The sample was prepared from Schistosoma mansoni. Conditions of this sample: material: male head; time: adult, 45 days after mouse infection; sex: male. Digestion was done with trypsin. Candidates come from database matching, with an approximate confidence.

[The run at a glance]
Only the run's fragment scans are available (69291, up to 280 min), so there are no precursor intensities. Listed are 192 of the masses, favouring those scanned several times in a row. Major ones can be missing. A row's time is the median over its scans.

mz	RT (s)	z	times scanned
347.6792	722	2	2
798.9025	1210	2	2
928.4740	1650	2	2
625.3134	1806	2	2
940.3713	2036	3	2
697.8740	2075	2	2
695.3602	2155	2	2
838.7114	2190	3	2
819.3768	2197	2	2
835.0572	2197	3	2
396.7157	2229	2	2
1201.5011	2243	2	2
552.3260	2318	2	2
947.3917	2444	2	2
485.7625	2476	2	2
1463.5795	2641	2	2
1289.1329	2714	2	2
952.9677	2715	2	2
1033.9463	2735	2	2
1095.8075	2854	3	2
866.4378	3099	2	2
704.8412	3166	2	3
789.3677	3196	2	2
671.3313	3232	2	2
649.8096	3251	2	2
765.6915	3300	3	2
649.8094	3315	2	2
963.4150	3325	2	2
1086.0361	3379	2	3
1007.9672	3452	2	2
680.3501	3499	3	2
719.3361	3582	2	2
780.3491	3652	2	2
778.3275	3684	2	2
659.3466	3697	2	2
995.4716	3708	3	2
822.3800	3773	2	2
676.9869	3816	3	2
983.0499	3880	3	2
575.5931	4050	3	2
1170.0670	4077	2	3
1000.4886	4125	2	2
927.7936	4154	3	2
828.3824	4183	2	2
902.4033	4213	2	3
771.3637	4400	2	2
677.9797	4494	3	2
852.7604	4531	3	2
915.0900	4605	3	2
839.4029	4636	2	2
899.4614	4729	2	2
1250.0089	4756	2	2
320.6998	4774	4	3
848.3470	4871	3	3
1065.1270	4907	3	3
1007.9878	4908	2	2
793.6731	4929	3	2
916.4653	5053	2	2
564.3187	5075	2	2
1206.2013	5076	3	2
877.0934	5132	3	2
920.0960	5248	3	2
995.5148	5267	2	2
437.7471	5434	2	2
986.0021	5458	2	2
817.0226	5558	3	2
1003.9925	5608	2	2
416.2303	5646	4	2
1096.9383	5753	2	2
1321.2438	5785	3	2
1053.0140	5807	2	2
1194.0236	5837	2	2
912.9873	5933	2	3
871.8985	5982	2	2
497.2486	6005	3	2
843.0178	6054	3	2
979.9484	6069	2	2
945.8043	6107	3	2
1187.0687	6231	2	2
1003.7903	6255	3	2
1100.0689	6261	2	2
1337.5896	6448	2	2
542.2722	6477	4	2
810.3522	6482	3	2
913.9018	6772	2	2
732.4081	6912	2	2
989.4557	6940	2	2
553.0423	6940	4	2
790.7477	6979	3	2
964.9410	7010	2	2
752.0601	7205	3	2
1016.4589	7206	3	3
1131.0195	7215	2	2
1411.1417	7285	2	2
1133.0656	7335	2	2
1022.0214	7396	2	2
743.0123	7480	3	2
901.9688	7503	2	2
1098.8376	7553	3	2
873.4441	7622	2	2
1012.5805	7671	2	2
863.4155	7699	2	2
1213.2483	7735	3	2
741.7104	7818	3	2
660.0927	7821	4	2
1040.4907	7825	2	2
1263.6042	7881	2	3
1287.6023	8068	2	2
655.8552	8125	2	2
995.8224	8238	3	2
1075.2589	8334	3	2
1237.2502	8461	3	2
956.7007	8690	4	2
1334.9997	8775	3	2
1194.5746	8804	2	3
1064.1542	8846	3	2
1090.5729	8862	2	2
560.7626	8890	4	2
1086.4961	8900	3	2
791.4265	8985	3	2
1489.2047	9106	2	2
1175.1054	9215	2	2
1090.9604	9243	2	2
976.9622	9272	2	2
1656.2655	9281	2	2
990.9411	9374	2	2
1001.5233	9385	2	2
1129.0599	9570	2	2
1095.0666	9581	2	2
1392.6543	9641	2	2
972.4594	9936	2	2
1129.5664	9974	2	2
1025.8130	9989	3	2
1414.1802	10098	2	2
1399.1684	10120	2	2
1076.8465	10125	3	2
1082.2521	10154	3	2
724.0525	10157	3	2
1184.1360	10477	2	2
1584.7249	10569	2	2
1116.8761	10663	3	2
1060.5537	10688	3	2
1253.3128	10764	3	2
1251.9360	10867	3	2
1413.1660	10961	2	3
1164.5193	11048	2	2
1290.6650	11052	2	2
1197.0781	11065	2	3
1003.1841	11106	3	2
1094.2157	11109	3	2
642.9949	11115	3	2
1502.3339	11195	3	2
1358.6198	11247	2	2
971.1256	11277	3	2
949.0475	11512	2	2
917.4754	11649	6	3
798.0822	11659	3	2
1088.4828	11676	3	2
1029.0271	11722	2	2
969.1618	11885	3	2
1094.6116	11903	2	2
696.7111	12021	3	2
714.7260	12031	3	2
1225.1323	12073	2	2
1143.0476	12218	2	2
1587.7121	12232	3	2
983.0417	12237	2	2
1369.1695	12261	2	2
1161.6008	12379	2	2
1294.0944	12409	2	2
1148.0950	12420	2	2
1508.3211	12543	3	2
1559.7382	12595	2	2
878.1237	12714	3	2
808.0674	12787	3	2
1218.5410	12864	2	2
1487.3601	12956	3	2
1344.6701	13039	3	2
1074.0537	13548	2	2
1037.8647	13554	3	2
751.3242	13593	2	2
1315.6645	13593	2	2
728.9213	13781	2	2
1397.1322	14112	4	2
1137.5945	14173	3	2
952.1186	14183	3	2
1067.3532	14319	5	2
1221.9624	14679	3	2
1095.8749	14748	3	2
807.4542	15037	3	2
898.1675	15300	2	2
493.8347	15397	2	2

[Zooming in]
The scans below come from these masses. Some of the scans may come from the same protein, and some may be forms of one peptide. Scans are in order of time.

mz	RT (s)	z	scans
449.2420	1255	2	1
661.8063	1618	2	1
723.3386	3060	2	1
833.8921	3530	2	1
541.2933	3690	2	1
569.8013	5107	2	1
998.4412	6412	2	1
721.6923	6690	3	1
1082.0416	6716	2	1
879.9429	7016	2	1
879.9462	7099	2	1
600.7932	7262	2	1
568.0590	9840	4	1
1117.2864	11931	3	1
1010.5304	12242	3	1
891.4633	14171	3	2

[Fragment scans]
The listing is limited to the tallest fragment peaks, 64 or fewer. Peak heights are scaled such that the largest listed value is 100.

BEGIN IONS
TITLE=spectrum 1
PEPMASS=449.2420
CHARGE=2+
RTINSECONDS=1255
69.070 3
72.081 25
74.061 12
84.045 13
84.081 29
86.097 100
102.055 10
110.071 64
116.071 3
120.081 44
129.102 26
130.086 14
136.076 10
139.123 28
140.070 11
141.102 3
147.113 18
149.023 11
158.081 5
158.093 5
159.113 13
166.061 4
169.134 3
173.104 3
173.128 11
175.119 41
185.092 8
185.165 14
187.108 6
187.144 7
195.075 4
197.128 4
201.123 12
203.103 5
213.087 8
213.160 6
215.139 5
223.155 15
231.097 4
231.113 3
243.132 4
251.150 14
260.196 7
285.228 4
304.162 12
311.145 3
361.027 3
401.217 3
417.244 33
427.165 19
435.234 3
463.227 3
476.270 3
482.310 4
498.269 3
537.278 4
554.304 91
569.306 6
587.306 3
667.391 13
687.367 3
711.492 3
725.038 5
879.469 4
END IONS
Sequence: ETIHLER, probability 90%
Source protein: Putative mannose-1-phosphate guanyltransferase (G4V8W3)
Explained peaks: 74.061 immonium T | 84.045 immonium E-H2O | 86.097 immonium L/I | 102.055 a1 | 110.071 immonium H | 158.093 y1-NH3 | 175.119 y1 | 187.144 int. TI-CO | 197.128 int. TI-H2O | 203.103 a2 | 213.087 b2-H2O | 215.139 int. TI | 223.155 int. IH-CO | 231.097 b2 | 243.132 int. LE | 251.150 int. IH | 304.162 y2 | 417.244 y3 | 463.227 b4-H2O | 537.278 y4-NH3 | 554.304 y4 | 667.391 y5

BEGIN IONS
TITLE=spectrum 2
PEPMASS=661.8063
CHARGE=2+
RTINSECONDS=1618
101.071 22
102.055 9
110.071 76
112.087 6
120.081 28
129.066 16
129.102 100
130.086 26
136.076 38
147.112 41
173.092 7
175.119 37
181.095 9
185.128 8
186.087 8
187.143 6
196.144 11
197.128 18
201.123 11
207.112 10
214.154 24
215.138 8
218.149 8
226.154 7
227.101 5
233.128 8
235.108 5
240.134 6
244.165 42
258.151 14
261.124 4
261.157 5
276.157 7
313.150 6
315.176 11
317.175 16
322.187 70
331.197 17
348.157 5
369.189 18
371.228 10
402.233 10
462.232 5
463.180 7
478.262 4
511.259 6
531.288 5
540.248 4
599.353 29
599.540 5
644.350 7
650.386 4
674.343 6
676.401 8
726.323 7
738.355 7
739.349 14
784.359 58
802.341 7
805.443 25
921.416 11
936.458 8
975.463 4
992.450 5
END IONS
Sequence: TTQAHPYSDFR, probability 99%
Source protein: Phosphatidylinositol-4-phosphate 5-kinase type I, putative (A0A5K4F5M1)
Explained peaks: 101.071 immonium Q | 110.071 immonium H | 112.087 immonium R-NH3 | 120.081 immonium F | 136.076 immonium Y | 175.119 y1 | 261.124 b5-H2O²⁺ | 313.150 b3-H2O | 322.187 y2 | 463.180 int. PYSD | 784.359 y6 | 921.416 y7 | 992.450 y8

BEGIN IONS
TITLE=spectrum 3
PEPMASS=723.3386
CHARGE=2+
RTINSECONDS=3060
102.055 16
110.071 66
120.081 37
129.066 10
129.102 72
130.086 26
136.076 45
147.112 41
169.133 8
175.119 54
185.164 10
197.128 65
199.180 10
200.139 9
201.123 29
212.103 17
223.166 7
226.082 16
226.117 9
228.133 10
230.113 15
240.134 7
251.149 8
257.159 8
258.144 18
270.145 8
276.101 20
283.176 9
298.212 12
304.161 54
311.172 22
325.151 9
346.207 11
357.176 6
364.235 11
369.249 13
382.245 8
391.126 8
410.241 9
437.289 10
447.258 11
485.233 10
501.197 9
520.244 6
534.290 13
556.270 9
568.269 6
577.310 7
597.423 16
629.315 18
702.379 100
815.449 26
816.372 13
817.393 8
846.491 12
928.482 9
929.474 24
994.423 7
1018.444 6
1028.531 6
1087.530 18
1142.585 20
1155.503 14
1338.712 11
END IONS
Sequence: ASAEPVELESEER, probability 90%
Source protein: Phosphatidylinositol-4-phosphate 5-kinase type I, putative (A0A5K4F5M1)
Explained peaks: 102.055 immonium E | 175.119 y1 | 212.103 b3-H2O | 230.113 b3 | 304.161 y2 | 1087.530 y9

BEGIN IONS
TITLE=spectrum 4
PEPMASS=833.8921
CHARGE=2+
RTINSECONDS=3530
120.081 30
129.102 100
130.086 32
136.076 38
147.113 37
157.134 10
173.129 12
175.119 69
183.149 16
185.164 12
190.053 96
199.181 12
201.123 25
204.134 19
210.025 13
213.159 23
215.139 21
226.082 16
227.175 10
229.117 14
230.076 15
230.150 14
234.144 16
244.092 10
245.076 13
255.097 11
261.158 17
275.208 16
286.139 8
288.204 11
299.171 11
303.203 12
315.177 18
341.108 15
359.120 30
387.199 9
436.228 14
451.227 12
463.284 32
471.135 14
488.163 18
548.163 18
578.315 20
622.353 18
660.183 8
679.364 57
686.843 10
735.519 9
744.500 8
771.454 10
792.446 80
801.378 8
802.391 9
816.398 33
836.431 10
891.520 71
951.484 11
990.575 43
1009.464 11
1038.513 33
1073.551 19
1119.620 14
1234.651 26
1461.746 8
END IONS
Sequence: [Acetyl]-M[Oxidation]ENDEVVLTDSTKK, probability 99%
Source protein: Putative mannose-1-phosphate guanyltransferase (G4V8W3)
Explained peaks: 129.102 y1-H2O | 130.086 y1-NH3 | 147.113 y1 | 190.053 b1 | 255.097 b2-CH4SO | 275.208 y2 | 341.108 int. END-H2O | 359.120 int. END | 463.284 y4 | 488.163 int. ENDE | 548.163 b4 | 578.315 y5 | 660.183 b5-NH3 | 679.364 y6 | 792.446 y7 | 891.520 y8 | 990.575 y9 | 1119.620 y10 | 1234.651 y11

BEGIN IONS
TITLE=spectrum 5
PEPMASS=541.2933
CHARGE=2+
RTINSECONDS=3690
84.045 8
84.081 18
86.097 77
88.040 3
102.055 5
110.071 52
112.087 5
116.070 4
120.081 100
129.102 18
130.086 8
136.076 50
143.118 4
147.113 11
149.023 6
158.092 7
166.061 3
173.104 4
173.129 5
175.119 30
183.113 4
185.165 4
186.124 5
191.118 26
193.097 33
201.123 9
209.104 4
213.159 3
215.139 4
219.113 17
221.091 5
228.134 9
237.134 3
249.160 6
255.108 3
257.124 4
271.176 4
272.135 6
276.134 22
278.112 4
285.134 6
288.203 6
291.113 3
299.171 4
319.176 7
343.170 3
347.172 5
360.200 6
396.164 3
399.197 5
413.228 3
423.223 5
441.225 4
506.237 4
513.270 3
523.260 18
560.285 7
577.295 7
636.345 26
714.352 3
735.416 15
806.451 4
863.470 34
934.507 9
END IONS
Sequence: FAGAVIYANR, probability 99%
Source protein: Putative mannose-1-phosphate guanyltransferase (G4V8W3)
Explained peaks: 86.097 immonium L/I | 112.087 immonium R-NH3 | 120.081 immonium F | 136.076 immonium Y | 158.092 y1-NH3 | 175.119 y1 | 185.165 int. VI-CO | 191.118 a2 | 213.159 int. VI | 219.113 b2 | 228.134 int. GAV | 272.135 y2-NH3 | 276.134 b3 | 299.171 int. AGAV | 319.176 a4 | 343.170 y3-NH3 | 347.172 b4 | 360.200 y3 | 506.237 y4-NH3 | 523.260 y4 | 636.345 y5 | 735.416 y6 | 806.451 y7 | 863.470 y8 | 934.507 y9

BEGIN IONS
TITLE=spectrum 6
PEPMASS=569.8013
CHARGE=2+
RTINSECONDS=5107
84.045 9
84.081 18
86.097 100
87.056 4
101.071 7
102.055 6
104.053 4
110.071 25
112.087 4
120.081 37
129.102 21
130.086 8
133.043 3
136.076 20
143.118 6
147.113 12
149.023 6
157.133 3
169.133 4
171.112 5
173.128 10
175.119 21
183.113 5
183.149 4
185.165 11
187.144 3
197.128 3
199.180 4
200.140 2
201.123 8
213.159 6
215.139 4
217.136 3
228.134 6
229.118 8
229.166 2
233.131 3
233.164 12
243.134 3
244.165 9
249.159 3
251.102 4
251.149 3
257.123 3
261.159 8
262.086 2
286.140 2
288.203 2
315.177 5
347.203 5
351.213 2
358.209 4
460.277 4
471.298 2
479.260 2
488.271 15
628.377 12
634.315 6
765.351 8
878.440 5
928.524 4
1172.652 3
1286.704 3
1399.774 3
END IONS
Sequence: FLIMATDATR, probability 99%
Source protein: Putative mannose-1-phosphate guanyltransferase (G4V8W3)
Explained peaks: 86.097 immonium L/I | 104.053 immonium M | 112.087 immonium R-NH3 | 120.081 immonium F | 175.119 y1 | 233.164 a2 | 261.159 b2 | 347.203 y3 | 634.315 y6 | 765.351 y7 | 878.440 y8

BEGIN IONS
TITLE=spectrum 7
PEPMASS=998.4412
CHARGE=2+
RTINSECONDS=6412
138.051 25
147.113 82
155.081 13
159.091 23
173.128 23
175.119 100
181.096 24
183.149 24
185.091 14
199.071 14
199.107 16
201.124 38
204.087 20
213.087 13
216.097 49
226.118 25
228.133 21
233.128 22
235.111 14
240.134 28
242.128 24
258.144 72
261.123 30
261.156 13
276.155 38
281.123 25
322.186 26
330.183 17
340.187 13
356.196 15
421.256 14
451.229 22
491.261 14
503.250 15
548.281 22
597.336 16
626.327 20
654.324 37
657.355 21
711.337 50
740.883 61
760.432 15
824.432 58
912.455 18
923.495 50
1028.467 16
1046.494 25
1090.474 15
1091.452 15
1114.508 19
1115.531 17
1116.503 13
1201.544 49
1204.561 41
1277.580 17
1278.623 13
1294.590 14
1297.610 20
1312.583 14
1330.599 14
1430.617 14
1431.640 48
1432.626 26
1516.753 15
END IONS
Sequence: SDFSQTESSDNYFVVDR, probability 90%
Source protein: Spc7 domain-containing protein (A0A5K4FCC7)
Explained peaks: 175.119 y1 | 912.455 y7 | 1114.508 y9 | 1201.544 y10 | 1312.583 y11-H2O | 1330.599 y11 | 1431.640 y12

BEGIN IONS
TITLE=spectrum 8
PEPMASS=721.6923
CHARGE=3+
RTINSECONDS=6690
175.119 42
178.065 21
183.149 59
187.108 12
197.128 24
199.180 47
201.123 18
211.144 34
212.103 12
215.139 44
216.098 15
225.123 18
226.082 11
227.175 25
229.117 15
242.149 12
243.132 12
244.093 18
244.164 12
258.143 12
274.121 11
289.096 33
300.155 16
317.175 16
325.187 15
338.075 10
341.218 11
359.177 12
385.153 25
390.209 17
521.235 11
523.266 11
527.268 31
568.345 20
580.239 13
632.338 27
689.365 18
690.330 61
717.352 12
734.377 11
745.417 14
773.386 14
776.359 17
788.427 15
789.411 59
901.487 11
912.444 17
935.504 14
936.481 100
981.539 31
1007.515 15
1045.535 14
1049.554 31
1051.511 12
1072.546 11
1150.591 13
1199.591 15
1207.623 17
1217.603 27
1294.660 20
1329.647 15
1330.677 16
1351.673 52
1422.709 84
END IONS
Sequence: EIC[Carbamidomethyl]QPLAGSGTLFVYHTNR, probability 99%
Source protein: Putative mannose-1-phosphate guanyltransferase (G4V8W3)
Explained peaks: 175.119 y1 | 183.149 int. PL-CO | 211.144 int. PL | 215.139 a2 | 216.098 int. TN | 225.123 b2-H2O | 242.149 int. LAG | 243.132 b2 | 274.121 int. IC[Carbamidomethyl] | 289.096 int. C[Carbamidomethyl]Q | 385.153 b3-H2O | 390.209 y3 | 527.268 y4 | 690.330 y5 | 789.411 y6 | 936.481 y7 | 1049.554 y8 | 1150.591 y9 | 1207.623 y10 | 1294.660 y11 | 1351.673 y12 | 1422.709 y13

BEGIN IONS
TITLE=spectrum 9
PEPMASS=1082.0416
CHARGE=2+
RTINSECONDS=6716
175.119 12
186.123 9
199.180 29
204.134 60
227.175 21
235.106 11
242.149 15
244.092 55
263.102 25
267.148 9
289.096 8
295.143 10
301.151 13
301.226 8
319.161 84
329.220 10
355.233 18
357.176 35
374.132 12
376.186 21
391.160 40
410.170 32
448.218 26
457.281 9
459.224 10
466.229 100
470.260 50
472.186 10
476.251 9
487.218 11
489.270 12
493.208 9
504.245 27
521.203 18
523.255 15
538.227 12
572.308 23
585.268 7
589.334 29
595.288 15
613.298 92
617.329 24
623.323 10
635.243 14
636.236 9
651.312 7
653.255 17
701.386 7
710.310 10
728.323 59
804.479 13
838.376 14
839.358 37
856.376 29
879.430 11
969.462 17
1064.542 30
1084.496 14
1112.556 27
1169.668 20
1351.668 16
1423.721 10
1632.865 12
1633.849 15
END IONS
Sequence: EIC[Carbamidomethyl]QPLAGSGTLFVYHTNR, probability 60%
Source protein: Putative mannose-1-phosphate guanyltransferase (G4V8W3), if the peptide is right
Explained peaks: 175.119 y1 | 1351.668 y12 | 1632.865 y15

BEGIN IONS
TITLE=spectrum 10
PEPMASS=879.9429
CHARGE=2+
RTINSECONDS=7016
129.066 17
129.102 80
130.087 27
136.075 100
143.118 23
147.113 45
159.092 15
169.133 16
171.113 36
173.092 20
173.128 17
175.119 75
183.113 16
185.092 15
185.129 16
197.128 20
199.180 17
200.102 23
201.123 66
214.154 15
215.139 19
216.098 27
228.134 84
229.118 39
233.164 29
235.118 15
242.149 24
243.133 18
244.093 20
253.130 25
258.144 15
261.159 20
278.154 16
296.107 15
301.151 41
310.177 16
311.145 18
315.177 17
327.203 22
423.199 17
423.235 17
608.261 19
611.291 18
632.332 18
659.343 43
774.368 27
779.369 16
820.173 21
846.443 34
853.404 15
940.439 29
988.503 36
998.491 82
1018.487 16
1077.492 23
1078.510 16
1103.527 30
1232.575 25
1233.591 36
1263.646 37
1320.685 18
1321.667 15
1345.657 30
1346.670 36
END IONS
Sequence: TAQILEDTLDEQINR, probability 99%
Source protein: Thioredoxin domain-containing protein 9 (A0A3Q0KDS7)
Explained peaks: 173.092 b2 | 175.119 y1 | 301.151 b3 | 659.343 y5 | 774.368 y6 | 988.503 y8 | 1103.527 y9 | 1232.575 y10 | 1345.657 y11 | 1346.670 y11+i

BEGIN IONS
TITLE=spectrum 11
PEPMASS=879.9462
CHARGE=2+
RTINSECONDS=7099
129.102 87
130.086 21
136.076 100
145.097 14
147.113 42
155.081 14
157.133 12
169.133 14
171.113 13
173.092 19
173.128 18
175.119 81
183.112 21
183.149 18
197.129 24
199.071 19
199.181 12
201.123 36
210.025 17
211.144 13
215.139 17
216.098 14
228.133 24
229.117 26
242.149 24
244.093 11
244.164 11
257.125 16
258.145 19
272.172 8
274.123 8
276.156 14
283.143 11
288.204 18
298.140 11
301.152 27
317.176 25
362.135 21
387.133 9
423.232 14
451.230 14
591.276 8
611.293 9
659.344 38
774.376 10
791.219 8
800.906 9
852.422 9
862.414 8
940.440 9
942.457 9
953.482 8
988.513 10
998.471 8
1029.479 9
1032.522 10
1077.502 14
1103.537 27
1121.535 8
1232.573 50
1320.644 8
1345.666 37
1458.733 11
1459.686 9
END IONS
The same precursor as scan 10. Recurring here: scan 10's b3, y1, y5, y6, y8, y9, y10 and y11.
Sequence: TAQILEDTLDEQINR, probability 99%
Source protein: Thioredoxin domain-containing protein 9 (A0A3Q0KDS7)
Explained peaks: 145.097 a2 | 155.081 b2-H2O | 173.092 b2 | 175.119 y1 | 283.143 b3-H2O | 301.152 b3 | 659.344 y5 | 774.376 y6 | 988.513 y8 | 1103.537 y9 | 1232.573 y10 | 1345.666 y11 | 1458.733 y12

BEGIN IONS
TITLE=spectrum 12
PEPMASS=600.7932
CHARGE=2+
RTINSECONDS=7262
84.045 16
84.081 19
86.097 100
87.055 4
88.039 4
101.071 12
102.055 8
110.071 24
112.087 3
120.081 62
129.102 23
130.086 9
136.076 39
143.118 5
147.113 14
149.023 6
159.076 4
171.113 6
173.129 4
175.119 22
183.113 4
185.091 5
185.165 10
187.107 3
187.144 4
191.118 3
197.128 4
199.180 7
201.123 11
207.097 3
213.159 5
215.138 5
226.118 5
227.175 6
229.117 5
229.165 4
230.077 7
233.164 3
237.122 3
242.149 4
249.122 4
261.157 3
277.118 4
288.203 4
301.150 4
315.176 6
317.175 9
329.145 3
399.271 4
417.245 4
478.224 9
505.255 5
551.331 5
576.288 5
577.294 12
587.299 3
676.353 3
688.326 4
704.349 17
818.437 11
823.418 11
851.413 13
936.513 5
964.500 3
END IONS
Sequence: DGYITLDEFK, probability 45%
Source protein: 16 kDa calcium-binding protein (A0A5K4FCQ4), if the peptide is right
Explained peaks: 84.045 immonium E-H2O | 84.081 immonium K-NH3 | 86.097 immonium L/I | 88.039 a1 | 102.055 immonium E | 120.081 immonium F | 129.102 y1-H2O | 130.086 y1-NH3 | 136.076 immonium Y | 147.113 y1

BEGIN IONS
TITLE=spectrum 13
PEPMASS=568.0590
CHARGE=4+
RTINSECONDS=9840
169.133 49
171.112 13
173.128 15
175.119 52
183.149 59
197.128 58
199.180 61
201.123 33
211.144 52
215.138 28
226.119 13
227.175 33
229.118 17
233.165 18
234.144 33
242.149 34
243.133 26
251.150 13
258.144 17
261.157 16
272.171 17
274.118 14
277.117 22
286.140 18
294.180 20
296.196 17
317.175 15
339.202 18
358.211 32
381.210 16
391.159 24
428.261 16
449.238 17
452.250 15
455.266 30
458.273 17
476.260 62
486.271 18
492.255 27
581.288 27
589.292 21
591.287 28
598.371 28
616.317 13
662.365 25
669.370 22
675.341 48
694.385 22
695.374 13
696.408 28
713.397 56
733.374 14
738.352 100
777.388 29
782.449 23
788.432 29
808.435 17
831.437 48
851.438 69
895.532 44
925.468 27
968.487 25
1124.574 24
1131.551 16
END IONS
Sequence: PLFPIAGFPVVYHHIEAFSK, probability 99%
Source protein: Putative mannose-1-phosphate guanyltransferase (G4V8W3)
Explained peaks: 183.149 a2 | 211.144 b2 | 234.144 y2 | 242.149 int. IAG | 296.196 int. PVV | 339.202 int. PIAG | 358.211 b3 | 381.210 y3 | 452.250 y4 | 455.266 b4 | 476.260 y12³⁺ | 486.271 int. PIAGF | 581.288 y5 | 694.385 y6 | 696.408 b7 | 733.374 int. PVVYHH | 788.432 b14²⁺ | 831.437 y7 | 851.438 y15²⁺ | 968.487 y8 | 1131.551 y9

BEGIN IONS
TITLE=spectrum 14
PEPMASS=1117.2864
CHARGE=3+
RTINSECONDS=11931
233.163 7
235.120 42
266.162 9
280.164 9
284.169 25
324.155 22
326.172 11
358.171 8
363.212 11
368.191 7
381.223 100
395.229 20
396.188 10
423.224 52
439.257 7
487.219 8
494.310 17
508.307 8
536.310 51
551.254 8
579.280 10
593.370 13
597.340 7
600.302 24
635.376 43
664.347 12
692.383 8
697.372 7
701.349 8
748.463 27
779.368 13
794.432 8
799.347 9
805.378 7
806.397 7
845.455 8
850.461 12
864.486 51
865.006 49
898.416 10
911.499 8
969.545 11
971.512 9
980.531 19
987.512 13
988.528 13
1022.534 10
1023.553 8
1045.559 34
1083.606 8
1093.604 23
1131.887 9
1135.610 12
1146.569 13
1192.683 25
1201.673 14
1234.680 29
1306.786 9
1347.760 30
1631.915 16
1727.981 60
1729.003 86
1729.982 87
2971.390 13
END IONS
Sequence: GQLNPSITVIGSNVEIPPEVIVLNC[Carbamidomethyl]IVLPHK, probability 90%
Source protein: Putative mannose-1-phosphate guanyltransferase (G4V8W3)
Explained peaks: 284.169 y2 | 324.155 int. PPE | 326.172 int. PEV | 358.171 int. GSNV | 363.212 y3-H2O | 381.223 y3 | 396.188 b4-NH3 | 423.224 int. PPEV | 494.310 y4 | 579.280 b6-H2O | 593.370 y5 | 635.376 int. PPEVIV | 692.383 b7-H2O | 864.486 y15²⁺ | 980.531 y8 | 1083.606 y19-NH3²⁺ | 1093.604 y9 | 1135.610 y20²⁺ | 1192.683 y10 | 1727.981 y15

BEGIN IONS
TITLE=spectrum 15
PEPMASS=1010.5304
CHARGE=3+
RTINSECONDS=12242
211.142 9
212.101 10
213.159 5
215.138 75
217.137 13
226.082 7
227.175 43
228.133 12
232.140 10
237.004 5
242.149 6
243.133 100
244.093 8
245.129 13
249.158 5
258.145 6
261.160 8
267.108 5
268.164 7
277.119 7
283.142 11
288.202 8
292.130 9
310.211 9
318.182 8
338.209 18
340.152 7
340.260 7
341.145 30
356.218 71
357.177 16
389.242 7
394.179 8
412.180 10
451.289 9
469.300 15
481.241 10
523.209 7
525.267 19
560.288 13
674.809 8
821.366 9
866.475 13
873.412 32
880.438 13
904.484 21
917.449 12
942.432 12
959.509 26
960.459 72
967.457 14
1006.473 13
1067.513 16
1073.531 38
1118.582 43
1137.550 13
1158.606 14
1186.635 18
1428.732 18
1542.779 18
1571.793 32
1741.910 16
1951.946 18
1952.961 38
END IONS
Sequence: EIILLGFYQPNEALNQLISNAQHEFK, probability 90%
Source protein: Putative mannose-1-phosphate guanyltransferase (G4V8W3)
Explained peaks: 212.101 int. PN | 215.138 a2 | 226.082 int. NE-H2O | 227.175 int. II | 228.133 int. LN | 242.149 int. QL | 243.133 b2 | 244.093 int. NE | 267.108 int. HE | 277.119 int. EF | 292.130 int. YQ | 318.182 int. LGF | 338.209 b3-H2O | 340.260 int. IIL | 341.145 int. PNE | 356.218 b3 | 412.180 int. PNEA | 451.289 b4-H2O | 469.300 b4 | 481.241 int. LGFY | 525.267 int. PNEAL | 560.288 y4 | 873.412 y7 | 942.432 y8-H2O | 960.459 y8 | 1073.531 y9 | 1186.635 y10 | 1428.732 y12 | 1741.910 y15 | 1952.961 y17

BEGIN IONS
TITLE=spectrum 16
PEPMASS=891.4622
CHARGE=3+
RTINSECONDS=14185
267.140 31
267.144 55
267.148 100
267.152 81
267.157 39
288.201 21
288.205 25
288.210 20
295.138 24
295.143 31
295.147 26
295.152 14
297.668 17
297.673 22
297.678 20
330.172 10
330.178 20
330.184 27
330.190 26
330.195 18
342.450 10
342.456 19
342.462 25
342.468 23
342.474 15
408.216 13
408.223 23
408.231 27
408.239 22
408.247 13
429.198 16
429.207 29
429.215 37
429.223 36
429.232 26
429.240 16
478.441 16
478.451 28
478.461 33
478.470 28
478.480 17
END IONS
Sequence: not identified

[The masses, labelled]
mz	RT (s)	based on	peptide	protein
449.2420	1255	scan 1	ETIHLER	Putative mannose-1-phosphate guanyltransferase (G4V8W3)
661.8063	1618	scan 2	TTQAHPYSDFR	Phosphatidylinositol-4-phosphate 5-kinase type I, putative (A0A5K4F5M1)
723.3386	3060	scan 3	ASAEPVELESEER	Phosphatidylinositol-4-phosphate 5-kinase type I, putative (A0A5K4F5M1)
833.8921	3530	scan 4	[Acetyl]-M[Oxidation]ENDEVVLTDSTKK	Putative mannose-1-phosphate guanyltransferase (G4V8W3)
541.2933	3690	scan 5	FAGAVIYANR	Putative mannose-1-phosphate guanyltransferase (G4V8W3)
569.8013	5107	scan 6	FLIMATDATR	Putative mannose-1-phosphate guanyltransferase (G4V8W3)
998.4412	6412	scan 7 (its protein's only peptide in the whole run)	SDFSQTESSDNYFVVDR	Spc7 domain-containing protein (A0A5K4FCC7) (rests on one peptide)
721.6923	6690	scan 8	EIC[Carbamidomethyl]QPLAGSGTLFVYHTNR	Putative mannose-1-phosphate guanyltransferase (G4V8W3)
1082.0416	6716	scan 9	EIC[Carbamidomethyl]QPLAGSGTLFVYHTNR (uncertain)	Putative mannose-1-phosphate guanyltransferase (G4V8W3), if the peptide is right
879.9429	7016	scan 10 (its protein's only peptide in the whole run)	TAQILEDTLDEQINR	Thioredoxin domain-containing protein 9 (A0A3Q0KDS7) (rests on one peptide)
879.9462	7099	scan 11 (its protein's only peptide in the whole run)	TAQILEDTLDEQINR	Thioredoxin domain-containing protein 9 (A0A3Q0KDS7) (rests on one peptide)
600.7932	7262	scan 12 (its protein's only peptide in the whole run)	DGYITLDEFK (only a guess)	16 kDa calcium-binding protein (A0A5K4FCQ4), if the peptide is right (rests on one peptide)
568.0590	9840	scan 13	PLFPIAGFPVVYHHIEAFSK	Putative mannose-1-phosphate guanyltransferase (G4V8W3)
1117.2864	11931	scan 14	GQLNPSITVIGSNVEIPPEVIVLNC[Carbamidomethyl]IVLPHK	Putative mannose-1-phosphate guanyltransferase (G4V8W3)
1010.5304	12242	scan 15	EIILLGFYQPNEALNQLISNAQHEFK	Putative mannose-1-phosphate guanyltransferase (G4V8W3)
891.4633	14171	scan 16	no label	-

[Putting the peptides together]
- Scans 1, 4, 5, 6, 8, 13, 14 and 15: 8 peptides of Putative mannose-1-phosphate guanyltransferase (G4V8W3). These scans cover residues 1-14, 40-59, 65-90, 152-161, 230-255, 262-271 and 419-449 of its 461 residues. Scan 9 may belong here too.
- Scans 2 and 3: 2 peptides of Phosphatidylinositol-4-phosphate 5-kinase type I, putative (A0A5K4F5M1). These scans cover residues 105-115 and 459-471 of its 976 residues.